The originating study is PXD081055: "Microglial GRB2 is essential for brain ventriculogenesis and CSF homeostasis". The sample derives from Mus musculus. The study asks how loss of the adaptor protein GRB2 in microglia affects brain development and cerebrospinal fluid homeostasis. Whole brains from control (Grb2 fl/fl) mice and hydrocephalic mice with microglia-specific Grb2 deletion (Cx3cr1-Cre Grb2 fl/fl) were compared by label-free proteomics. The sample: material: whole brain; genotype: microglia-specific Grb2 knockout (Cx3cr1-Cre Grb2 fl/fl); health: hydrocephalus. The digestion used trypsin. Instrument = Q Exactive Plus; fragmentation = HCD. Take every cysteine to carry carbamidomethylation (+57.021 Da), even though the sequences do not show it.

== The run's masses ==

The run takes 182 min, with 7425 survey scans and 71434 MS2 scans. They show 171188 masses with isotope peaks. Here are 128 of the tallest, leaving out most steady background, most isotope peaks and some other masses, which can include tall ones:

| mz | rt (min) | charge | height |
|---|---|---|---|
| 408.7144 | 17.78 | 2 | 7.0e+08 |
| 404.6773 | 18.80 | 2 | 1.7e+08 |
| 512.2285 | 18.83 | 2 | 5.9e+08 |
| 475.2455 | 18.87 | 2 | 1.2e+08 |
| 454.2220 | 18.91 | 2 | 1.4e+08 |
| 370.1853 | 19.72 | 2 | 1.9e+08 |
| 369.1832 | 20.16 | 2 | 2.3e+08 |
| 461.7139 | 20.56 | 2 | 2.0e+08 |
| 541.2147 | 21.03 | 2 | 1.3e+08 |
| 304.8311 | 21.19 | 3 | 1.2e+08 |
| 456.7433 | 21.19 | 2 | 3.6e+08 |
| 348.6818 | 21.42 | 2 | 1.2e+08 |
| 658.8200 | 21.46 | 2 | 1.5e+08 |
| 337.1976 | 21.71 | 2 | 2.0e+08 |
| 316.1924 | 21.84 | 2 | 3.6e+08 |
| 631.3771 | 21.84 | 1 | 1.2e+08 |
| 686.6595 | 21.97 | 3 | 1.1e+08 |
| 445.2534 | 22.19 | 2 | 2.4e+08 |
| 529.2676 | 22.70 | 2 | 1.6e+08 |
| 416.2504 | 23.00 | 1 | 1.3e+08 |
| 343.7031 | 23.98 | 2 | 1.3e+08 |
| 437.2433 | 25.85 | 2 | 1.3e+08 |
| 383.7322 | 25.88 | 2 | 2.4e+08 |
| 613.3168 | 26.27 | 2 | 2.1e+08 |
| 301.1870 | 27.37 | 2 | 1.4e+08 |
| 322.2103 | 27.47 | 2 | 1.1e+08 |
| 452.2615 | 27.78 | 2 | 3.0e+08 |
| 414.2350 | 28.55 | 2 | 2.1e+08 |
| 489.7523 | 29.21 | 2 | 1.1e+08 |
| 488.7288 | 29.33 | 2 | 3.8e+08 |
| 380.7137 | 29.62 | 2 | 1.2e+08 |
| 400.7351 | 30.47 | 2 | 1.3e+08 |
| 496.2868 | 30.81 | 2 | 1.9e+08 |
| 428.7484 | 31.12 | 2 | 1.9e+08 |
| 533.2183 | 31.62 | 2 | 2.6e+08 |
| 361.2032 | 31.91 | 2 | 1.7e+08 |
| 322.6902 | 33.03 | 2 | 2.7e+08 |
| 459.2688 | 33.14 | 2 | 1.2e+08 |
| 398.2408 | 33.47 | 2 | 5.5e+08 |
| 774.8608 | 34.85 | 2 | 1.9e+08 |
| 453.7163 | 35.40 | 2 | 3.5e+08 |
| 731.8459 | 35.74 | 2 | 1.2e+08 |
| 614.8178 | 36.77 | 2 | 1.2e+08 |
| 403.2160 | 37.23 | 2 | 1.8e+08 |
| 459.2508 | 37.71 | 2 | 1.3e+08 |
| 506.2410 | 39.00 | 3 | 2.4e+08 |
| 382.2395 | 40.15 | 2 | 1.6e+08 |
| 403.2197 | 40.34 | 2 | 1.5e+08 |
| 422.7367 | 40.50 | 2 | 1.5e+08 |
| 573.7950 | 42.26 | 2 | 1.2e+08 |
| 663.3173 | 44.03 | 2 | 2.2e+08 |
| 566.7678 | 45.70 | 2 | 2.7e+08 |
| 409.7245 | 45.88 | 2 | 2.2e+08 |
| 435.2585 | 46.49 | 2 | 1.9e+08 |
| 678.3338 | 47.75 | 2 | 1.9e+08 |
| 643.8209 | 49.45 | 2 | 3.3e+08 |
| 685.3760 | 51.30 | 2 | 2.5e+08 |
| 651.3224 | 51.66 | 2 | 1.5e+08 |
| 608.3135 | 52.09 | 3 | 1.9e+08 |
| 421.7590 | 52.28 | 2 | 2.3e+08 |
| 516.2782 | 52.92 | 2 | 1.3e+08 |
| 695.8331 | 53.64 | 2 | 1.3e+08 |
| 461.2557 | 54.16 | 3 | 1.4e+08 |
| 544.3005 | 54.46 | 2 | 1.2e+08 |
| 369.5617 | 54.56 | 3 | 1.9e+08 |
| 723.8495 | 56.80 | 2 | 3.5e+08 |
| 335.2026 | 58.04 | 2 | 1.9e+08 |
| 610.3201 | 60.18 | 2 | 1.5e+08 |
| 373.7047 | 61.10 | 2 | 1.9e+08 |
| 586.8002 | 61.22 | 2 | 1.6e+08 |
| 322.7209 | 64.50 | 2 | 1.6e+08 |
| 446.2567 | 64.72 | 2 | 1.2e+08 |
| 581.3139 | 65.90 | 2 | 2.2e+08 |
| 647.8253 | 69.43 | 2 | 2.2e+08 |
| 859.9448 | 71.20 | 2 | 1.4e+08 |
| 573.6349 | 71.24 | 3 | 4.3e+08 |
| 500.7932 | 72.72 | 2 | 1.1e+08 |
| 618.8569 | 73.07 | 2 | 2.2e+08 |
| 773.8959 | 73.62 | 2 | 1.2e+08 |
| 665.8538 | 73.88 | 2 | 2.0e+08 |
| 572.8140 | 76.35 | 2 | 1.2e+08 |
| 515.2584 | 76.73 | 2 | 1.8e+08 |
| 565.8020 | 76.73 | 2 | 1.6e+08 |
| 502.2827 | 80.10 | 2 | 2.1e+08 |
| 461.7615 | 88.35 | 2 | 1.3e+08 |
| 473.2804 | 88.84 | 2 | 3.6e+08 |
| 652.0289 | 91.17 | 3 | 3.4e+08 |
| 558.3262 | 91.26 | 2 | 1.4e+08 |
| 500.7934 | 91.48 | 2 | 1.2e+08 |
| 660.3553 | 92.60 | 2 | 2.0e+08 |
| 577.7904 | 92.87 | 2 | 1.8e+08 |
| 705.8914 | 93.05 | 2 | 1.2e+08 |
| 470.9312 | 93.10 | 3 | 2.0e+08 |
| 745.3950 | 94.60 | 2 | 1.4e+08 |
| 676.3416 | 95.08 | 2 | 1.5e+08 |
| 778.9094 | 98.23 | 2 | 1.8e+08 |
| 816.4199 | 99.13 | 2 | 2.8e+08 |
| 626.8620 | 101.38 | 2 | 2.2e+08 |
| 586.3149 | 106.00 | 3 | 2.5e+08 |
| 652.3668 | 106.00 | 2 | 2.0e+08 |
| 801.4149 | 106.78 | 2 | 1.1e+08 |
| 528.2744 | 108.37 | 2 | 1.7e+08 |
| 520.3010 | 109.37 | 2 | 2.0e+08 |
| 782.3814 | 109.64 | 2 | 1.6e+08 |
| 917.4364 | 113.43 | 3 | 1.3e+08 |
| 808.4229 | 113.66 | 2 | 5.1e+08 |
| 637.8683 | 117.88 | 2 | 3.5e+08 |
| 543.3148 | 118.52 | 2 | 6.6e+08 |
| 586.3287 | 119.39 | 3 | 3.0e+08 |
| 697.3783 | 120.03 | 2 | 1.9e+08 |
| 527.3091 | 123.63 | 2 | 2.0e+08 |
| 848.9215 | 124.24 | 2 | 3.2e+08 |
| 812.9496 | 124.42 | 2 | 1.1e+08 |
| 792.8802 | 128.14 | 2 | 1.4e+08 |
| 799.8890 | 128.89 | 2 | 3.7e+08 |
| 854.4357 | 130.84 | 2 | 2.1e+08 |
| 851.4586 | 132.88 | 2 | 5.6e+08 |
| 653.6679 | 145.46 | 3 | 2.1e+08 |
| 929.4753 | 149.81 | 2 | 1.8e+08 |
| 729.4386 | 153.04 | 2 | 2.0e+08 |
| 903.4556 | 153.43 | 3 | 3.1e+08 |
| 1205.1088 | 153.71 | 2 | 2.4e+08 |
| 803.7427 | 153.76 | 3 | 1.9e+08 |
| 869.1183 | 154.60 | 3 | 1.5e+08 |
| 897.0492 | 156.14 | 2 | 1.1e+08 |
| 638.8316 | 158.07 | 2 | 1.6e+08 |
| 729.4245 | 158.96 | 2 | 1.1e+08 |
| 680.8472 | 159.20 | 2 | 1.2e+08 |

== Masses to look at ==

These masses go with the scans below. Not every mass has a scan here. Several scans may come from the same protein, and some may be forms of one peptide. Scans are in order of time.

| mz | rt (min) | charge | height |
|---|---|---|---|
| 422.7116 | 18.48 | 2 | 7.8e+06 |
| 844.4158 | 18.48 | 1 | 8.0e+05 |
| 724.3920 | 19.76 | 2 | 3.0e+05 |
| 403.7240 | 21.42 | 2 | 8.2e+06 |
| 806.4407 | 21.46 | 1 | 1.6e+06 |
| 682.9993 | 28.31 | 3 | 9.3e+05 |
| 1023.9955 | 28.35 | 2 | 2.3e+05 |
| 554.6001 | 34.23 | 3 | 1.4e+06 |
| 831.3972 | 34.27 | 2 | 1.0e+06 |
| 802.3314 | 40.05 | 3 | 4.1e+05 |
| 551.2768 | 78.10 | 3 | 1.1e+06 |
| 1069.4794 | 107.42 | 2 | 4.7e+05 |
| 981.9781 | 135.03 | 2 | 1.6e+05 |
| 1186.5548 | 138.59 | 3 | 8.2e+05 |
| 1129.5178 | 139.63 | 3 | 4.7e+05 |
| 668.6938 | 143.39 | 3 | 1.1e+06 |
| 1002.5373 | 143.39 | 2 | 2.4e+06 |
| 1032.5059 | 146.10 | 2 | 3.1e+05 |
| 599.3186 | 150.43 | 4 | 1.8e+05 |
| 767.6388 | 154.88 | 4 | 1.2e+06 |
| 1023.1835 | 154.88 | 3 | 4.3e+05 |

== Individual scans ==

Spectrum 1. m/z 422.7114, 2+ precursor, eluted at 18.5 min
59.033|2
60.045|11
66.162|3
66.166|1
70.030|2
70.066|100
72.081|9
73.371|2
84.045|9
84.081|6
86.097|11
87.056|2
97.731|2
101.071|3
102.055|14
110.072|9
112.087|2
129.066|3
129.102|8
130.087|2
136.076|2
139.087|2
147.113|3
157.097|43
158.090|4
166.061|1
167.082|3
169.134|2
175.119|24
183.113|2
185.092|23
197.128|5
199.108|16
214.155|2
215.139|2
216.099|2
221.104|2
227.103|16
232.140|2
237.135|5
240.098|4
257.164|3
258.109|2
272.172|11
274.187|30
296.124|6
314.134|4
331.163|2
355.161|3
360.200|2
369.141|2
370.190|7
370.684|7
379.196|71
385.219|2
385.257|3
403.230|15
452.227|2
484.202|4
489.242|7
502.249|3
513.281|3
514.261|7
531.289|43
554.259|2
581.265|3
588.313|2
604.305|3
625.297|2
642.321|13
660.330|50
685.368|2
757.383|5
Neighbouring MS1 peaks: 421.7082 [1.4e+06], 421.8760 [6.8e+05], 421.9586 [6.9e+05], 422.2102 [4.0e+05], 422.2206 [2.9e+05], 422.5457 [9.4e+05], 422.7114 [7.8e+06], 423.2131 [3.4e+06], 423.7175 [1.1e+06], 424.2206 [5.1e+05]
What each peak is: 175.12 -> y1, 274.19 -> y2, 403.23 -> y3, 531.29 -> y4, 660.33 -> y5, 757.38 -> y6, 379.20 -> y6^2+, 185.09 -> b2, 314.13 -> b3, 158.09 -> y1-NH3, 257.16 -> y2-NH3, 385.22 -> y3-H2O, 513.28 -> y4-H2O, 514.26 -> y4-NH3, 642.32 -> y5-H2O, 370.19 -> y6-H2O^2+, 370.68 -> y6-NH3^2+, 167.08 -> b2-H2O, 296.12 -> b3-H2O, 60.05 -> a1, 157.10 -> a2, 199.11 -> internal PE-CO, 227.10 -> internal PE, 240.10 -> internal EQ-H2O, 258.11 -> internal EQ, 355.16 -> internal PEQ, 484.20 -> internal PEQE, 70.07 -> imm(P), 72.08 -> imm(V), 84.05 -> imm(E-H2O), 101.07 -> imm(Q), 102.06 -> imm(E), 112.09 -> imm(R-NH3)
Top hit: SPEQEVR
Certainty: 99%
Could also be: n/a

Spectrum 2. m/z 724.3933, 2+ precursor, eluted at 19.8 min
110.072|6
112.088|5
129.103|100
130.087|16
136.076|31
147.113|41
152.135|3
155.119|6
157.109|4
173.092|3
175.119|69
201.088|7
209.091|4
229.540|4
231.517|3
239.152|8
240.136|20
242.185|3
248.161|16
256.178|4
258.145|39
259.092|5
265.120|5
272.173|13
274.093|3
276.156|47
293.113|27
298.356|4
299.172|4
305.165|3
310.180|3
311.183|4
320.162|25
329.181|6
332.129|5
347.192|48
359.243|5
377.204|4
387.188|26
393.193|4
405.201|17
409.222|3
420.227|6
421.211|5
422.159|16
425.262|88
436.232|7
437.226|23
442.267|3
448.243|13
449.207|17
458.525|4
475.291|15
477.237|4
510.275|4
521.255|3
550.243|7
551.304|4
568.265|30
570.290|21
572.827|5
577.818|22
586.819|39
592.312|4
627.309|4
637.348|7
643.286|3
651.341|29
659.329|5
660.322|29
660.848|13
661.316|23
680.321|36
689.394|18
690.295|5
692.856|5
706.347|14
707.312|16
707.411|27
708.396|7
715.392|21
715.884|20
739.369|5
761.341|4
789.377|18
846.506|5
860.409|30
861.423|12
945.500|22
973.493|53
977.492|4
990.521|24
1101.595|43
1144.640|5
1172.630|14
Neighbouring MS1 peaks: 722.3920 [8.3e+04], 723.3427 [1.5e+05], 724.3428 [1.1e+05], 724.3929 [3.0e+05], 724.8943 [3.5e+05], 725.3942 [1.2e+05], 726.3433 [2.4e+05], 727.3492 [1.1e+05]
What each peak is: 147.11 -> y1, 276.16 -> y2, 347.19 -> y3, 475.29 -> y4, 256.18 -> b2, 660.32 -> b6, 789.38 -> b7, 860.41 -> b8, 973.49 -> b9, 1101.60 -> b10, 551.30 -> b10^2+, 1172.63 -> b11, 586.82 -> b11^2+, 651.34 -> b12^2+, 129.10 -> y1-H2O, 130.09 -> y1-NH3, 258.15 -> y2-H2O, 329.18 -> y3-H2O, 945.50 -> y9-NH3, 239.15 -> b2-NH3, 577.82 -> b11-H2O^2+, 1144.64 -> a11, 715.39 -> precursor-H2O^2+, 715.88 -> precursor-NH3^2+, 442.27 -> internal EALK, 112.09 -> imm(R-NH3)
Top hit: VRTESSEALKAEK
Certainty: 99%
Could also be: n/a

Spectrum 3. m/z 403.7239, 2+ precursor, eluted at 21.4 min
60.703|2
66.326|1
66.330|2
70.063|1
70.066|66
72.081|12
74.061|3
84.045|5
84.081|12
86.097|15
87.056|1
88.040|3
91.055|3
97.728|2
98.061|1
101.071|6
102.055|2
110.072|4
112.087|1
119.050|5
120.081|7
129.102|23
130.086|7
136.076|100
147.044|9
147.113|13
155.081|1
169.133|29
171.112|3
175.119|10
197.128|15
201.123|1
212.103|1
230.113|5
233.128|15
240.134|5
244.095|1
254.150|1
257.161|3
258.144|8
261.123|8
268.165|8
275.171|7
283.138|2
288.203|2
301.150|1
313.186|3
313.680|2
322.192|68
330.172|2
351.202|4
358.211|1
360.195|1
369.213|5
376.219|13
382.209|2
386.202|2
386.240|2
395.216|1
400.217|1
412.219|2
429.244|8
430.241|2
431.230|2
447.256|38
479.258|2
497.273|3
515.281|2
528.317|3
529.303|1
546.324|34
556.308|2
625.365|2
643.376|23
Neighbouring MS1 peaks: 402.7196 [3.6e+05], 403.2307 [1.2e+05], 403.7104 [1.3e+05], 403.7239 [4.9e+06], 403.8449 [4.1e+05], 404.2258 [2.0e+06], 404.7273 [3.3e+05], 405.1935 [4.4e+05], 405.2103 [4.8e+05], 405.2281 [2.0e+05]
What each peak is: 147.11 -> y1, 275.17 -> y2, 376.22 -> y3, 447.26 -> y4, 546.32 -> y5, 643.38 -> y6, 322.19 -> y6^2+, 261.12 -> b2, 360.20 -> b3, 431.23 -> b4, 129.10 -> y1-H2O, 130.09 -> y1-NH3, 257.16 -> y2-H2O, 258.14 -> y2-NH3, 358.21 -> y3-H2O, 429.24 -> y4-H2O, 528.32 -> y5-H2O, 529.30 -> y5-NH3, 625.37 -> y6-H2O, 313.19 -> y6-H2O^2+, 313.68 -> y6-NH3^2+, 233.13 -> a2, 169.13 -> internal PV-CO, 171.11 -> internal VA, 197.13 -> internal PV, 212.10 -> internal TQ-H2O, 230.11 -> internal TQ, 268.17 -> internal PVA, 283.14 -> internal ATQ-H2O, 301.15 -> internal ATQ, 369.21 -> internal PVAT, 400.22 -> internal VATQ, 497.27 -> internal PVATQ, 70.07 -> imm(P), 72.08 -> imm(V), 74.06 -> imm(T), 84.05 -> imm(Q-NH3), 84.08 -> imm(K-NH3), 101.07 -> imm(Q), 136.08 -> imm(Y)
Top hit: YPVATQK
Certainty: 99%
Could also be: n/a

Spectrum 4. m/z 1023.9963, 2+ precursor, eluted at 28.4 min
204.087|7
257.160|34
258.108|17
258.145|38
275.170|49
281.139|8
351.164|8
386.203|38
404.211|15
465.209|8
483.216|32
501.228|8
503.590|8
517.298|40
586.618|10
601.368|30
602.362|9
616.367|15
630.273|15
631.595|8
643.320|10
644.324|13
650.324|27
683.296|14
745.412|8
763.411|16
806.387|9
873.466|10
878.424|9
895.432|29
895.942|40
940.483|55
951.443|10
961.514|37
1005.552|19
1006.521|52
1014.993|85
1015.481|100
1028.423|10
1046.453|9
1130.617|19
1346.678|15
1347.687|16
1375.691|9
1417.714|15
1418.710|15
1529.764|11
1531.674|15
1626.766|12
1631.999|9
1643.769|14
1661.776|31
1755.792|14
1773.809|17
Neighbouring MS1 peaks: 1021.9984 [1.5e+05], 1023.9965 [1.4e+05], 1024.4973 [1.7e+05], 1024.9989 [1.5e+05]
What each peak is: 275.17 -> y2, 404.21 -> y3, 517.30 -> y4, 616.37 -> y5, 873.47 -> y7, 1130.62 -> y9, 1346.68 -> y11, 1417.71 -> y12, 1661.78 -> y14, 895.43 -> y15^2+, 258.11 -> b2, 386.20 -> b3, 501.23 -> b4, 630.27 -> b5, 1643.77 -> b14, 257.16 -> y2-H2O, 258.15 -> y2-NH3, 483.22 -> b4-H2O, 683.30 -> b6-H2O, 1028.42 -> b9-H2O, 1626.77 -> b14-NH3, 1755.79 -> b15-NH3, 1014.99 -> precursor-H2O^2+, 1015.48 -> precursor-NH3^2+, 1347.69 -> y11 iso1, 1418.71 -> y12 iso1
Top hit: EQKDEASEEKEQVLEQK
Certainty: 99%
Could also be: n/a

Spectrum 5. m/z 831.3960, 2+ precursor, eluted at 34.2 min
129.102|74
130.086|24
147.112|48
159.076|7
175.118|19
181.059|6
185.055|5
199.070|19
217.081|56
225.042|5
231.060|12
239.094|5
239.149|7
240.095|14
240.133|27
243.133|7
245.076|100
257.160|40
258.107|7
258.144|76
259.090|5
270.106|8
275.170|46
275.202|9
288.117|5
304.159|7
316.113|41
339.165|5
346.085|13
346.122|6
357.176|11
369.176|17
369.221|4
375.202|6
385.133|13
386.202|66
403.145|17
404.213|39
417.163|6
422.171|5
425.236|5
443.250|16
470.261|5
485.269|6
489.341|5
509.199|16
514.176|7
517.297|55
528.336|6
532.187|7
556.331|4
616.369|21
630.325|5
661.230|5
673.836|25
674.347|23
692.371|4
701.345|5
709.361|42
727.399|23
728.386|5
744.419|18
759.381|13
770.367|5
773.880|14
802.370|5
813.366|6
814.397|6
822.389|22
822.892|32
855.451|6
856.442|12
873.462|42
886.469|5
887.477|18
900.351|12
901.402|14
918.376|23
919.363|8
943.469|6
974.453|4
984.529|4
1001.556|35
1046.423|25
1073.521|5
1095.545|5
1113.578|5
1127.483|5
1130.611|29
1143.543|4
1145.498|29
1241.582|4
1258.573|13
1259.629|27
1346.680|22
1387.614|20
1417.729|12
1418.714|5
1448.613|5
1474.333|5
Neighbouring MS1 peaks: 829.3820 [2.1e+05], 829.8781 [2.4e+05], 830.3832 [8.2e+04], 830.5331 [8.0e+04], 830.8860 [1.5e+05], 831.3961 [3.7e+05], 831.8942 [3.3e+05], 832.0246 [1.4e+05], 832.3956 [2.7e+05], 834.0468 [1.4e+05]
Against scan 4, this peptide measures about 385.20 Da lighter. Recurring here: scan 4's y2, y3, y4, y5, y7, y9, y11 and y12. Shifted by that mass: scan 4's b5 to 245.08 (b2 here), b14 to 1258.57 (b11 here).
What each peak is: 147.11 -> y1, 275.17 -> y2, 404.21 -> y3, 517.30 -> y4, 616.37 -> y5, 744.42 -> y6, 873.46 -> y7, 1001.56 -> y8, 1130.61 -> y9, 1259.63 -> y10, 630.33 -> y10^2+, 1346.68 -> y11, 673.84 -> y11^2+, 1417.73 -> y12, 709.36 -> y12^2+, 773.88 -> y13^2+, 245.08 -> b2, 316.11 -> b3, 403.15 -> b4, 532.19 -> b5, 661.23 -> b6, 918.38 -> b8, 1046.42 -> b9, 1145.50 -> b10, 1258.57 -> b11, 1387.61 -> b12, 129.10 -> y1-H2O, 130.09 -> y1-NH3, 257.16 -> y2-H2O, 258.14 -> y2-NH3, 386.20 -> y3-H2O, 727.40 -> y6-NH3, 855.45 -> y7-H2O, 856.44 -> y7-NH3, 984.53 -> y8-NH3, 1113.58 -> y9-NH3, 385.13 -> b4-H2O, 514.18 -> b5-H2O, 900.35 -> b8-H2O, 1127.48 -> b10-H2O, 217.08 -> a2, 288.12 -> a3, 822.39 -> precursor-H2O^2+, 822.89 -> precursor-NH3^2+, 159.08 -> internal AS, 240.10 -> internal EQ-H2O, 243.13 -> internal LE, 258.11 -> internal EQ, 259.09 -> internal EE, 339.17 -> internal EQV-H2O, 346.12 -> internal SEE, 357.18 -> internal EQV, 417.16 -> internal EASE, 470.26 -> internal EQVL, 485.27 -> internal KEQV
Top hit: DEASEEKEQVLEQK
Certainty: 99%
Could also be: n/a

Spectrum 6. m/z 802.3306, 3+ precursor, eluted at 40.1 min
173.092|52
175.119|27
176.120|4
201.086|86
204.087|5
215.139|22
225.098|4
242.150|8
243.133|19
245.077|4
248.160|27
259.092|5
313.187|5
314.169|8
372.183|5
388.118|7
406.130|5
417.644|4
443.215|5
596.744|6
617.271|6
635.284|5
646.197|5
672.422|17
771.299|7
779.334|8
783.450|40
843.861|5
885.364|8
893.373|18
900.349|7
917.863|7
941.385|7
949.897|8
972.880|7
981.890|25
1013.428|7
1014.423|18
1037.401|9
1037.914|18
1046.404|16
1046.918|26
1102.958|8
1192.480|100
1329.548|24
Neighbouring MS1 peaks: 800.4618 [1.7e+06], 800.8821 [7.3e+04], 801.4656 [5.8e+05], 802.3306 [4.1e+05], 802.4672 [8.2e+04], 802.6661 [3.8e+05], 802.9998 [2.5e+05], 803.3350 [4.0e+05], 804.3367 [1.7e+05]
What each peak is: 248.16 -> y2, 635.28 -> y5, 893.37 -> y7, 1192.48 -> y10, 596.74 -> y10^2+, 1329.55 -> y11, 779.33 -> y13^2+, 843.86 -> y14^2+, 981.89 -> y16^2+, 1046.40 -> y17^2+, 1102.96 -> y18^2+, 201.09 -> b2, 314.17 -> b3, 443.22 -> b4, 617.27 -> y5-H2O, 949.90 -> y16-CH4SO^2+, 972.88 -> y16-H2O^2+, 1037.40 -> y17-H2O^2+, 1037.91 -> y17-NH3^2+, 941.39 -> b16-H2O^2+, 173.09 -> a2, 215.14 -> internal EL-CO, 243.13 -> internal EL, 245.08 -> internal DE, 259.09 -> internal EE, 388.12 -> internal EEM[Oxidation]-H2O, 406.13 -> internal EEM[Oxidation]
Top hit: AELEEM[Oxidation]EEVHPSDEEEEETK
Certainty: 99%
Could also be: n/a

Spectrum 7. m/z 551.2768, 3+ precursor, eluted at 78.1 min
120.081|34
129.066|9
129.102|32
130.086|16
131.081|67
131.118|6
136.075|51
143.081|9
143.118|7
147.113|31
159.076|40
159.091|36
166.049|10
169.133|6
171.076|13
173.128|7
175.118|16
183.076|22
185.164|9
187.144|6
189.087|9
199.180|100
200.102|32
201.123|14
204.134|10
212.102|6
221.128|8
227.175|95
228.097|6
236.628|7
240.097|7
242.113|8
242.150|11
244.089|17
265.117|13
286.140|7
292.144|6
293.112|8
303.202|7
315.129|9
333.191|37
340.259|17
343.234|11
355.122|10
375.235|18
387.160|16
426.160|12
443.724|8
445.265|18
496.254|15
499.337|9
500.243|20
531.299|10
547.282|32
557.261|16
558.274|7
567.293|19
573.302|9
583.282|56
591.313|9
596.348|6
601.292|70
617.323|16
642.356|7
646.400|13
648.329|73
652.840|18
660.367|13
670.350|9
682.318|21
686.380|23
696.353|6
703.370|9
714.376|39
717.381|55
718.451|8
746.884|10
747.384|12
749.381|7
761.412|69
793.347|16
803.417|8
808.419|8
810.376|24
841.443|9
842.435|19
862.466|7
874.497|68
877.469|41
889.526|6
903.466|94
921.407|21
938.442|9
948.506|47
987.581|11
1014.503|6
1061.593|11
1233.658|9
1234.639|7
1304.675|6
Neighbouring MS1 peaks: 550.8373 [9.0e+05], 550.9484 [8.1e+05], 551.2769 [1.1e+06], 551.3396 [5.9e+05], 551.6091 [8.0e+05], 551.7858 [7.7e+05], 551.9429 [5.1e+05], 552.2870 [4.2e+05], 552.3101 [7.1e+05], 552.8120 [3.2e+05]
What each peak is: 147.11 -> y1, 333.19 -> y2, 496.25 -> y3, 567.29 -> y4, 682.32 -> y5, 810.38 -> y6, 938.44 -> y7, 387.16 -> b3, 500.24 -> b4, 601.29 -> b5, 714.38 -> b6, 842.44 -> b7, 129.10 -> y1-H2O, 130.09 -> y1-NH3, 793.35 -> y6-NH3, 921.41 -> y7-NH3, 242.11 -> b4-NH3^2+, 583.28 -> b5-H2O, 292.14 -> b5-H2O^2+, 573.30 -> a5, 686.38 -> a6, 315.13 -> internal QDA, 136.08 -> imm(Y), 159.09 -> imm(W)
Top hit: DRDITLQQDAYWK
Certainty: 99%
Could also be: n/a
Further peaks fit a co-eluting peptide: LLIIGNSSVGK/2 at m/z 550.84, with 204.13 -> y2, 227.18 -> b2, 303.20 -> y3, 340.26 -> b3, 648.33 -> y7, 761.41 -> y8, 874.50 -> y9, 987.58 -> y10

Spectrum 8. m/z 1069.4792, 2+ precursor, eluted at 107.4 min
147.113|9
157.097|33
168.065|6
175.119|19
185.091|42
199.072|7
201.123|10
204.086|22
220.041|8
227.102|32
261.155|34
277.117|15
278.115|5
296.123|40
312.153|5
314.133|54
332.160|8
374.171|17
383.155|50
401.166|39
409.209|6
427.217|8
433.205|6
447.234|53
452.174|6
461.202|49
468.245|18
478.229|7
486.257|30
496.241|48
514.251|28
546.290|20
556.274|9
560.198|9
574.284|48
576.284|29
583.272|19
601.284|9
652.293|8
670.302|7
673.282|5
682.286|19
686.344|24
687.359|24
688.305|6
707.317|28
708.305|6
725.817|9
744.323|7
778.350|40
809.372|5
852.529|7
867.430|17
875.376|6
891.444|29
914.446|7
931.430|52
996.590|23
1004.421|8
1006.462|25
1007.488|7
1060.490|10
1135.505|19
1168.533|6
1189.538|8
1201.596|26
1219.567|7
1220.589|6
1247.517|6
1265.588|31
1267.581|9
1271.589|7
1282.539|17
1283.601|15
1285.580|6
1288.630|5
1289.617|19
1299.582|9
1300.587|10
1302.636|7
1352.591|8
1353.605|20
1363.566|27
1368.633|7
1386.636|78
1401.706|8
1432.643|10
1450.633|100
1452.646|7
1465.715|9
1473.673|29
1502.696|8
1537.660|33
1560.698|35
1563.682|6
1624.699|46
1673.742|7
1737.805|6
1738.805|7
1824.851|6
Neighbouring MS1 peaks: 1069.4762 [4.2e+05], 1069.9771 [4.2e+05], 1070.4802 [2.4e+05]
What each peak is: 147.11 -> y1, 261.16 -> y3, 447.23 -> y4, 576.28 -> y5, 707.32 -> y6, 778.35 -> y7, 891.44 -> y8, 1006.46 -> y9, 1135.51 -> y10, 1282.54 -> y11, 1450.63 -> y13, 725.82 -> y13^2+, 1537.66 -> y14, 1624.70 -> y15, 185.09 -> b2, 314.13 -> b3, 401.17 -> b4, 514.25 -> b5, 601.28 -> b6, 688.31 -> b7, 1247.52 -> b12, 1386.64 -> y13-CH4SO, 1473.67 -> y14-CH4SO, 1560.70 -> y15-CH4SO, 296.12 -> b3-H2O, 383.16 -> b4-H2O, 496.24 -> b5-H2O, 583.27 -> b6-H2O, 670.30 -> b7-H2O, 157.10 -> a2, 486.26 -> a5, 201.12 -> internal SL, 227.10 -> internal PE, 427.22 -> internal PESL, 560.20 -> internal PAM[Oxidation]ED, 673.28 -> internal PAM[Oxidation]EDL
Top hit: SPESLSSPAM[Oxidation]EDLAMEWGGK
Certainty: 99%
Could also be: n/a

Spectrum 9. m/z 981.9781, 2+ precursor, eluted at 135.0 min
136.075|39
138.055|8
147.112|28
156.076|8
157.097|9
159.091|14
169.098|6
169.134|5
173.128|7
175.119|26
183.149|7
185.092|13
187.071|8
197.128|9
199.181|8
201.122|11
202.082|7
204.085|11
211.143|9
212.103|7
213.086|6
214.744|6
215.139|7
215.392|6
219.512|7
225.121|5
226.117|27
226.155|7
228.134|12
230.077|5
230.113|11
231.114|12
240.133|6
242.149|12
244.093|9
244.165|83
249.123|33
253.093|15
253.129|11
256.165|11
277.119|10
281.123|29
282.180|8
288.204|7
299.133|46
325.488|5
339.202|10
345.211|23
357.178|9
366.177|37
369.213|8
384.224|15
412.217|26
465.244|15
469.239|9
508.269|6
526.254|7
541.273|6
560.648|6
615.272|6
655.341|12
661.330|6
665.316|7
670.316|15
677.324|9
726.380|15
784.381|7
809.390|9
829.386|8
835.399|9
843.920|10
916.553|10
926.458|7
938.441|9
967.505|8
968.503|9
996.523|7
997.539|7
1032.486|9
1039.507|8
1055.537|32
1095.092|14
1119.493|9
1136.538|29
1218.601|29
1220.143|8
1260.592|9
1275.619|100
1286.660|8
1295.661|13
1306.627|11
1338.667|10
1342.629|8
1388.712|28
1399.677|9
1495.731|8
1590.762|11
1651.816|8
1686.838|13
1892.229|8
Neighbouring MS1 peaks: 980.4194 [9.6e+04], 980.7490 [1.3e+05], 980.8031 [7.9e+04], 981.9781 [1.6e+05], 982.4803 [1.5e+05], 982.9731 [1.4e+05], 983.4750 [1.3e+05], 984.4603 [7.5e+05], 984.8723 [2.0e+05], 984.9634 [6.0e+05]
What each peak is: 147.11 -> y1, 244.17 -> y2, 345.21 -> y3, 508.27 -> y4, 655.34 -> y5, 726.38 -> y6, 968.50 -> y8, 1055.54 -> y9, 1218.60 -> y10, 1275.62 -> y11, 1388.71 -> y12, 1686.84 -> y15, 843.92 -> y15^2+, 277.12 -> b2, 226.16 -> y2-H2O, 835.40 -> y15-NH3^2+, 670.32 -> b6-H2O, 249.12 -> a2, 281.12 -> internal PSN-H2O, 299.13 -> internal PSN, 412.22 -> internal PSNL, 469.24 -> internal PSNLG, 136.08 -> imm(Y)
Top hit: EFPSNLGYSELAFYTPK
Certainty: 99%
Could also be: n/a

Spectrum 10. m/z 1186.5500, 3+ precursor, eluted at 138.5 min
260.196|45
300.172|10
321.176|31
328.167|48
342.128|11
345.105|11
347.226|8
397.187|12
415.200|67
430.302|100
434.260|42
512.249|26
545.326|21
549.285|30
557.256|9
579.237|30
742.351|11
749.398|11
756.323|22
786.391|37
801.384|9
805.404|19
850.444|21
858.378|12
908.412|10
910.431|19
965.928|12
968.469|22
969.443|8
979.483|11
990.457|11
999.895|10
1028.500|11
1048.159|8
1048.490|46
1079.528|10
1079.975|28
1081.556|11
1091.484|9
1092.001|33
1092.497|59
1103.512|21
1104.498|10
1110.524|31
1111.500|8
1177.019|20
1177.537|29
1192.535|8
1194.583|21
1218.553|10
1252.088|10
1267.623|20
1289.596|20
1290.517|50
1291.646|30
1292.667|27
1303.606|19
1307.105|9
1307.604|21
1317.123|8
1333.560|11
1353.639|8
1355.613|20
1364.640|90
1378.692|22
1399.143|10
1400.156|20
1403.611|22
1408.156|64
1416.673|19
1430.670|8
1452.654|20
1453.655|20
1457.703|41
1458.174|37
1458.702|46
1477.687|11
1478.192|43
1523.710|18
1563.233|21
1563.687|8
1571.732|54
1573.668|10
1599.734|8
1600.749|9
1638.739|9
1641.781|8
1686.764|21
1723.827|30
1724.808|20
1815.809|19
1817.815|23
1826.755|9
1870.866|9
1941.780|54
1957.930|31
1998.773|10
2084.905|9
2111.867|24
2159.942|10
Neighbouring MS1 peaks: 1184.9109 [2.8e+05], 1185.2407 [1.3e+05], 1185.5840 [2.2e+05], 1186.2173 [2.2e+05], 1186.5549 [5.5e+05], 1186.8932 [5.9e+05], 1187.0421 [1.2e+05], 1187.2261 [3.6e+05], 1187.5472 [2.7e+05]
What each peak is: 321.18 -> y3, 434.26 -> y4, 549.29 -> y5, 749.40 -> y7, 850.44 -> y8, 979.48 -> y9, 1378.69 -> y13, 1723.83 -> y16, 1870.87 -> y17, 1957.93 -> y18, 1079.53 -> y20^2+, 1364.64 -> y25^2+, 1408.16 -> y26^2+, 1457.70 -> y27^2+, 1571.73 -> y29^2+, 1048.16 -> y29^3+, 415.20 -> b3, 512.25 -> b4, 742.35 -> b6, 1599.73 -> b14, 1686.76 -> b15, 1289.60 -> b23^2+, 1307.11 -> y24-H2O^2+, 1307.60 -> y24-NH3^2+, 1355.61 -> y25-H2O^2+, 1399.14 -> y26-H2O^2+, 1563.23 -> y29-NH3^2+, 397.19 -> b3-H2O, 1815.81 -> b16-H2O, 328.17 -> internal PMV, 342.13 -> internal PED, 1048.49 -> y29^3+ iso1, 1600.75 -> b14 iso1
Top hit: DLWPMVSPEDTQSLSFSEESPSKETSLDISSK isolated at M+1
Certainty: 90%
Could also be: n/a

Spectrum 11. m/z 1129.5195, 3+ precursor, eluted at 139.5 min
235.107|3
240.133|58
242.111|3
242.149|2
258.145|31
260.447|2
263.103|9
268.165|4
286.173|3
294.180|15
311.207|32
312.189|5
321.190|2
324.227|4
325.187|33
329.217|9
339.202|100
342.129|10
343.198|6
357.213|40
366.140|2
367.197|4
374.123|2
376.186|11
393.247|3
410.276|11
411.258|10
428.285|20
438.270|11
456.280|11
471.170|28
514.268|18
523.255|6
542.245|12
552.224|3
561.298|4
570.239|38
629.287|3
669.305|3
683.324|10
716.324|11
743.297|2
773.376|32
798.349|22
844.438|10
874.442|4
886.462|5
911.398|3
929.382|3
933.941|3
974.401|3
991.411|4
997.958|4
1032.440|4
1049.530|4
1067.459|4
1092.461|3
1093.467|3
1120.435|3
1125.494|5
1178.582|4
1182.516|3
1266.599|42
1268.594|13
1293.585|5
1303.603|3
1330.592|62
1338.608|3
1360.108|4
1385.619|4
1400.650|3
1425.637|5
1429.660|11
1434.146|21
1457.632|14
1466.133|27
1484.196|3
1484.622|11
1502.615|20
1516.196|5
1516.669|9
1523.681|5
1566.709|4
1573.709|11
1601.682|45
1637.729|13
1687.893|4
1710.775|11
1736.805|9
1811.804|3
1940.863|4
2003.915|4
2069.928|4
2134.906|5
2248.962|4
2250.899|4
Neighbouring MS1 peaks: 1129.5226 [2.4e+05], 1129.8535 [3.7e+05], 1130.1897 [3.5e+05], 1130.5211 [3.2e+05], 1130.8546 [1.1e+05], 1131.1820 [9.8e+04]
What each peak is: 367.20 -> y3, 514.27 -> y4, 629.29 -> y5, 716.32 -> y6, 991.41 -> y8, 1330.59 -> y11, 1429.66 -> y12, 1566.71 -> y13, 1710.78 -> y15, 1067.46 -> y18^2+, 2248.96 -> y19, 1360.11 -> y23^2+, 1466.13 -> y25^2+, 258.15 -> b3, 357.21 -> b4, 456.28 -> b5, 974.40 -> y8-NH3, 552.22 -> y9-NH3^2+, 1266.60 -> y11-CH4SO, 911.40 -> y16-H2O^2+, 2069.93 -> y18-CH4SO, 1457.63 -> y25-NH3^2+, 240.13 -> b3-H2O, 339.20 -> b4-H2O, 438.27 -> b5-H2O, 329.22 -> a4, 428.29 -> a5, 268.17 -> internal SVV-H2O, 286.17 -> internal SVV, 342.13 -> internal PDE, 471.17 -> internal PDEE, 570.24 -> internal PDEEV, 683.32 -> internal PDEEVI
Top hit: GLSVVPDEEVIDMYEGSHVPLEQM[Oxidation]SDFYGK
Certainty: 99%
Could also be: n/a

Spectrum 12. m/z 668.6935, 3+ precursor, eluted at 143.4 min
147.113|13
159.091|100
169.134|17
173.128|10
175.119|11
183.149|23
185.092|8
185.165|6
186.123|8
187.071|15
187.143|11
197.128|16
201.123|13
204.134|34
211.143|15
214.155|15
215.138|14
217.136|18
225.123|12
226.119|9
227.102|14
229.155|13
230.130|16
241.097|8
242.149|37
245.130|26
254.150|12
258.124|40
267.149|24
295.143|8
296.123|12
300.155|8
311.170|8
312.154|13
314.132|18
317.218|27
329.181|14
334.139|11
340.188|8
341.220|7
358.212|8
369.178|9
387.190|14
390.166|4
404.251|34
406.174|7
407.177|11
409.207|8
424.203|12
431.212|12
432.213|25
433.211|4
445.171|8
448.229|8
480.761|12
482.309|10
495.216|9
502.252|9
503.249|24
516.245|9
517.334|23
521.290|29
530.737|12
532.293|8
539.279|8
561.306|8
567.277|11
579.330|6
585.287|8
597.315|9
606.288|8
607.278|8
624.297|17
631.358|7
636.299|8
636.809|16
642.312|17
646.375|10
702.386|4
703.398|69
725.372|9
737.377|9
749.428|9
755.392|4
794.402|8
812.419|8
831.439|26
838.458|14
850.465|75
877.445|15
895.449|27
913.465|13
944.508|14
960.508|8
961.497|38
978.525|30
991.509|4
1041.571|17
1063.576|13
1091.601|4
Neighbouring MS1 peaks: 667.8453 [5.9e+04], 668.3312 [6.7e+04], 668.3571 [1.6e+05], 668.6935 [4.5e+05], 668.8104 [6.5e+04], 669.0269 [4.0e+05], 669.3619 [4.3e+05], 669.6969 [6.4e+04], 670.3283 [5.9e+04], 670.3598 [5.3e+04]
What each peak is: 147.11 -> y1, 204.13 -> y2, 317.22 -> y3, 404.25 -> y4, 517.33 -> y5, 646.38 -> y6, 703.40 -> y7, 850.47 -> y8, 978.53 -> y9, 1091.60 -> y10, 242.15 -> b2, 329.18 -> b3, 642.31 -> b6, 755.39 -> b7, 812.42 -> b8, 913.47 -> b9, 186.12 -> y2-H2O, 960.51 -> y9-H2O, 961.50 -> y9-NH3, 480.76 -> y9-H2O^2+, 225.12 -> b2-NH3, 311.17 -> b3-H2O, 312.15 -> b3-NH3, 409.21 -> b4-NH3, 624.30 -> b6-H2O, 737.38 -> b7-H2O, 794.40 -> b8-H2O, 895.45 -> b9-H2O, 214.16 -> a2, 296.12 -> internal SPE-H2O, 300.16 -> internal GEL, 314.13 -> internal SPE, 334.14 -> internal FGE, 387.19 -> internal ESLG, 585.29 -> internal PESLGT
Top hit: QLSPESLGTLQFGELSLGK
Certainty: 99%
Could also be: n/a

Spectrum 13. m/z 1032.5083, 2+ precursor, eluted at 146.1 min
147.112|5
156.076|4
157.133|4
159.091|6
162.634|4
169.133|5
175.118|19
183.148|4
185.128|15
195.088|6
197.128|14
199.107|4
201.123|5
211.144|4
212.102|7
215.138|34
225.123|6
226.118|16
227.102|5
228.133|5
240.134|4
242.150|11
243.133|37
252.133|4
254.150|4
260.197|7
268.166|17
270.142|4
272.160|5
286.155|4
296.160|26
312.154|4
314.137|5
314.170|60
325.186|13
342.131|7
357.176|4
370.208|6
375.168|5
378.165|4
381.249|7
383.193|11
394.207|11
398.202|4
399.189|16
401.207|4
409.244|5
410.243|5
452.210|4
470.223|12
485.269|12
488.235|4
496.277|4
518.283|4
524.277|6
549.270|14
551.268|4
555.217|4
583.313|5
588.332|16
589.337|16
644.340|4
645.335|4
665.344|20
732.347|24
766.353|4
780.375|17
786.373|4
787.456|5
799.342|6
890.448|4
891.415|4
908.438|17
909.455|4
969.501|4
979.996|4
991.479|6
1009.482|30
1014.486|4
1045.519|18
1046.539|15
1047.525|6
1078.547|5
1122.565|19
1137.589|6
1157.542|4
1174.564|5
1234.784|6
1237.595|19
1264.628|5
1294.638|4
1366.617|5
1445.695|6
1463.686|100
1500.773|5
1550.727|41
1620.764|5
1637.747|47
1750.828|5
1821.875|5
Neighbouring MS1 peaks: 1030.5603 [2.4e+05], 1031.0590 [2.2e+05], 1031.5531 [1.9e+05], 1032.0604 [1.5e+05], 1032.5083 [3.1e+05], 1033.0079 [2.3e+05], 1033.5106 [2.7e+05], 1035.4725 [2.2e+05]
What each peak is: 147.11 -> y1, 260.20 -> y2, 518.28 -> y4, 665.34 -> y5, 780.38 -> y6, 908.44 -> y7, 1009.48 -> y8, 1122.57 -> y9, 1237.60 -> y10, 1366.62 -> y11, 1463.69 -> y12, 732.35 -> y12^2+, 1550.73 -> y13, 1637.75 -> y14, 1750.83 -> y15, 1821.88 -> y16, 243.13 -> b2, 314.17 -> b3, 891.42 -> y7-NH3, 991.48 -> y8-H2O, 1445.70 -> y12-H2O, 225.12 -> b2-H2O, 296.16 -> b3-H2O, 409.24 -> b4-H2O, 496.28 -> b5-H2O, 583.31 -> b6-H2O, 215.14 -> a2, 157.13 -> internal LA-CO, 185.13 -> internal LA, 199.11 -> internal PE-CO, 201.12 -> internal LS, 227.10 -> internal PE, 254.15 -> internal ALS-H2O, 272.16 -> internal ALS, 342.13 -> internal PED
Top hit: ELALSSPEDLTQDFEELK
Certainty: 99%
Could also be: n/a

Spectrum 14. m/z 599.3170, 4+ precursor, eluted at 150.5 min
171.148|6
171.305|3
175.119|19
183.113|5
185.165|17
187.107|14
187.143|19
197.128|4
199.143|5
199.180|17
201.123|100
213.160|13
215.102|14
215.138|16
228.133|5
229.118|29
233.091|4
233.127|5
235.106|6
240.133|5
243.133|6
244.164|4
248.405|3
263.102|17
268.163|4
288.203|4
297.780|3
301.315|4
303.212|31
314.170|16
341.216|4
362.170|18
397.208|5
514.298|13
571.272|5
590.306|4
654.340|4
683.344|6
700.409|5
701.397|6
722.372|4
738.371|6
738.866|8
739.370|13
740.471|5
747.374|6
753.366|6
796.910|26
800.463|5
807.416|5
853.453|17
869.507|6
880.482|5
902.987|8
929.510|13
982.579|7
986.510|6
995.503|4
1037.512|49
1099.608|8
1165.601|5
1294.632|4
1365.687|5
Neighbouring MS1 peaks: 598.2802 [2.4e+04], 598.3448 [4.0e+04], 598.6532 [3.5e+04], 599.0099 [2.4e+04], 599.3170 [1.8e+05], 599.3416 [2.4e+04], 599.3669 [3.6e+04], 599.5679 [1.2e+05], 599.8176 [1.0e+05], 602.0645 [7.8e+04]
What each peak is: 175.12 -> y1, 303.21 -> y2, 1037.51 -> y8, 1165.60 -> y9, 1365.69 -> y11, 683.34 -> y11^2+, 747.37 -> y12^2+, 796.91 -> y13^2+, 853.45 -> y14^2+, 902.99 -> y15^2+, 229.12 -> b2, 738.37 -> y12-H2O^2+, 738.87 -> y12-NH3^2+, 201.12 -> a2, 171.15 -> internal VV-CO, 185.17 -> internal VI-CO, 187.11 -> internal DV-CO, 199.14 -> internal VV, 213.16 -> internal VI, 215.10 -> internal DV, 228.13 -> internal VQ, 235.11 -> internal FD-CO, 263.10 -> internal FD, 314.17 -> internal DVV, 341.22 -> internal IVQ, 362.17 -> internal FDV, 739.37 -> y12-NH3^2+ iso1
Top hit: DLFDVVIVQAEKPNFFNDKR
Certainty: 99%
Could also be: n/a

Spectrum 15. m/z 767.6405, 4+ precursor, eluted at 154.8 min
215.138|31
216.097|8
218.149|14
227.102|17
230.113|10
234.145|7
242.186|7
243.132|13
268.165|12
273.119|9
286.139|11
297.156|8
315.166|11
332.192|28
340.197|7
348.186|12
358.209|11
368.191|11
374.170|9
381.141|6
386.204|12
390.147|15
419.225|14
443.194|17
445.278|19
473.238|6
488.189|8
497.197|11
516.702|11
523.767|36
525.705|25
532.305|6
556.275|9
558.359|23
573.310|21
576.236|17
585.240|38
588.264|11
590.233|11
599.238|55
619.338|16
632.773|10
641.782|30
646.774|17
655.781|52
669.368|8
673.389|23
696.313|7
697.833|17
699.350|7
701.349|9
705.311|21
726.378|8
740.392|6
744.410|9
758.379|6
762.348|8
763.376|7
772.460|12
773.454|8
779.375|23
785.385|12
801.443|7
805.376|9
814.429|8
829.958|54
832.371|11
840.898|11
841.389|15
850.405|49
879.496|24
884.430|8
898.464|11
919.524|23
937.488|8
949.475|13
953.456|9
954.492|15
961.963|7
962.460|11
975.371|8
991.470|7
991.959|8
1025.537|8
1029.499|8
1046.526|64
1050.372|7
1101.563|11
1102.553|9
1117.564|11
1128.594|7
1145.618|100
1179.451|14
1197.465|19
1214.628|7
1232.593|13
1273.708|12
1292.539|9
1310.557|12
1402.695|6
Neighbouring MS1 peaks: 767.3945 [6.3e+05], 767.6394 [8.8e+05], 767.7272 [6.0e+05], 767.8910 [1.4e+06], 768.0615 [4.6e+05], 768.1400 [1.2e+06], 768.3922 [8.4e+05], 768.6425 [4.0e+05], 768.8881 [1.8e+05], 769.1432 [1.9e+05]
What each peak is: 218.15 -> y2, 332.19 -> y3, 445.28 -> y4, 558.36 -> y5, 673.39 -> y6, 772.46 -> y7, 919.52 -> y8, 1145.62 -> y10, 573.31 -> y10^2+, 1273.71 -> y11, 801.44 -> y15^2+, 829.96 -> y16^2+, 879.50 -> y17^2+, 243.13 -> b2, 1197.47 -> b11, 1310.56 -> b12, 961.96 -> b19^2+, 315.17 -> y3-NH3, 1128.59 -> y10-NH3, 975.37 -> b9-H2O, 1179.45 -> b11-H2O, 1292.54 -> b12-H2O, 953.46 -> b19-NH3^2+, 215.14 -> a2, 763.38 -> precursor-NH3^4+, 216.10 -> internal GAS, 273.12 -> internal GGAS, 374.17 -> internal PEF, 473.24 -> internal PEFV, 588.26 -> internal PEFVD, 701.35 -> internal PEFVDI, 962.46 -> b19^2+ iso1
Top hit: ELASQPDVDGFLVGGASLKPEFVDIINAK with a potassium ion in place of a proton (+37.956 Da) (unlocalised)
Certainty: 90%
Could also be: n/a

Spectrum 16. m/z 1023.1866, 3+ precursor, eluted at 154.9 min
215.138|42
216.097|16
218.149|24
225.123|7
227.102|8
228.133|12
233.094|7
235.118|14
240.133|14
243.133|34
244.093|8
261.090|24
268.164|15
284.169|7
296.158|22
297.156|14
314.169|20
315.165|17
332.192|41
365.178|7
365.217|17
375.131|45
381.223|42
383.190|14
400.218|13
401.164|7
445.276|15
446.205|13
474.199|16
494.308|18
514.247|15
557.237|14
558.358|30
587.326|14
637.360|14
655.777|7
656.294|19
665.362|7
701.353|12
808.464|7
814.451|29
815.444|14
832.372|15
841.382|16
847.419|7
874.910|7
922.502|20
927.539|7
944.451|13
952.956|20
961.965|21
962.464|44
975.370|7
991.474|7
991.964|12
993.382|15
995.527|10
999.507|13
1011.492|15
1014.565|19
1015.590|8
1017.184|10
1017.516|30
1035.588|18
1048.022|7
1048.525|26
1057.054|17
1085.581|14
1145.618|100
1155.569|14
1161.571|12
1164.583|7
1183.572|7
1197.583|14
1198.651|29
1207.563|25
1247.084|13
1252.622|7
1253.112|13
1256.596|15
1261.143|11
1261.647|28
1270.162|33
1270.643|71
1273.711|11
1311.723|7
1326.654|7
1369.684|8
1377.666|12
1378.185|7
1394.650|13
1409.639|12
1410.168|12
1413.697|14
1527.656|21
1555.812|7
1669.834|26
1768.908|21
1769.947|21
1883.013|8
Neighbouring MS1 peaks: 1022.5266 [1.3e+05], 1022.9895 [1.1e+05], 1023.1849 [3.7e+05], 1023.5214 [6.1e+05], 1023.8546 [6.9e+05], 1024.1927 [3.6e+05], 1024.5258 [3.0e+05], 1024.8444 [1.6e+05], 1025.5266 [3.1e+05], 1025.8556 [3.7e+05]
What each peak is: 218.15 -> y2, 332.19 -> y3, 445.28 -> y4, 558.36 -> y5, 1145.62 -> y10, 1273.71 -> y11, 637.36 -> y11^2+, 243.13 -> b2, 314.17 -> b3, 993.38 -> b9, 1409.64 -> b13, 961.97 -> b19^2+, 315.17 -> y3-NH3, 1261.14 -> y24-H2O^2+, 225.12 -> b2-H2O, 296.16 -> b3-H2O, 383.19 -> b4-H2O, 975.37 -> b9-H2O, 952.96 -> b19-H2O^2+, 1247.08 -> b24-NH3^2+, 215.14 -> a2, 1017.18 -> precursor-H2O^3+, 1017.52 -> precursor-NH3^3+, 216.10 -> internal GAS, 400.22 -> internal LASQ, 701.35 -> internal PEFVDI, 962.46 -> b19^2+ iso1, 1261.65 -> y24-H2O^2+ iso1
Top hit: ELASQPDVDGFLVGGASLKPEFVDIINAK plus a potassium ion in place of a proton (+37.956 Da), site not determined
Certainty: 40%
Could also be: n/a

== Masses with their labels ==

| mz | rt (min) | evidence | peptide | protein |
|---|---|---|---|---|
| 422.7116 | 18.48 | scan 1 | SPEQEVR | Map1a |
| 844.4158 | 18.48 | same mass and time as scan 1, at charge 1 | SPEQEVR | Map1a |
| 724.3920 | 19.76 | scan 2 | VRTESSEALKAEK | Map1a |
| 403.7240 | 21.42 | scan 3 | YPVATQK | Map1a |
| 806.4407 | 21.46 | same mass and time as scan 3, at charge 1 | YPVATQK | Map1a |
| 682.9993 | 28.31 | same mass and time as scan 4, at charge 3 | EQKDEASEEKEQVLEQK | Map1a |
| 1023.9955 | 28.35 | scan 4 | EQKDEASEEKEQVLEQK | Map1a |
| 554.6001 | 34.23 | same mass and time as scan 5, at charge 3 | DEASEEKEQVLEQK | Map1a |
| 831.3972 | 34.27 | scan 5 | DEASEEKEQVLEQK | Map1a |
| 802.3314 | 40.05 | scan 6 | AELEEM[Oxidation]EEVHPSDEEEEETK | Map1a |
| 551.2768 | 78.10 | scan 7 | DRDITLQQDAYWK | Map1a |
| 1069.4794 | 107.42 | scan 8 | SPESLSSPAM[Oxidation]EDLAMEWGGK | Map1a |
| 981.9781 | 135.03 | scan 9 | EFPSNLGYSELAFYTPK | Vps18 |
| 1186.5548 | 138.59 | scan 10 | DLWPMVSPEDTQSLSFSEESPSKETSLDISSK isolated at M+1 | Map1a |
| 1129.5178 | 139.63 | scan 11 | GLSVVPDEEVIDMYEGSHVPLEQM[Oxidation]SDFYGK | Nt5dc3 |
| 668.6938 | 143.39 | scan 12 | QLSPESLGTLQFGELSLGK | Map1a |
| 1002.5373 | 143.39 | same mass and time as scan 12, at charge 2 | QLSPESLGTLQFGELSLGK | Map1a |
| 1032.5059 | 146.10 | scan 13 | ELALSSPEDLTQDFEELK | Map1a |
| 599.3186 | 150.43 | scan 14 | DLFDVVIVQAEKPNFFNDKR | Nt5dc3 |
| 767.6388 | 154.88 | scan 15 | ELASQPDVDGFLVGGASLKPEFVDIINAK with a potassium ion in place of a proton (+37.956 Da); the site is not settled | Tpi1 |
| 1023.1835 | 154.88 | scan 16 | ELASQPDVDGFLVGGASLKPEFVDIINAK and a potassium ion in place of a proton (+37.956 Da), position not fixed by the fragments (only a guess) | Tpi1, if the peptide is right |

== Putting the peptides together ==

- Scans 1, 2, 3, 4, 5, 6, 7, 8, 10, 12 and 13: 11 peptides of Microtubule-associated protein 1A (Map1a, Q9QYR6). These scans cover residues 291-297, 380-392, 522-539, 656-675, 1171-1221, 1310-1329, 1510-1526, 1648-1654 and 1658-1670 of its 2776 residues.
- Scans 11 and 14: 2 peptides of 5'-nucleotidase domain-containing protein 3 (Nt5dc3, Q3UHB1). These scans cover residues 174-203 and 318-337 of its 546 residues.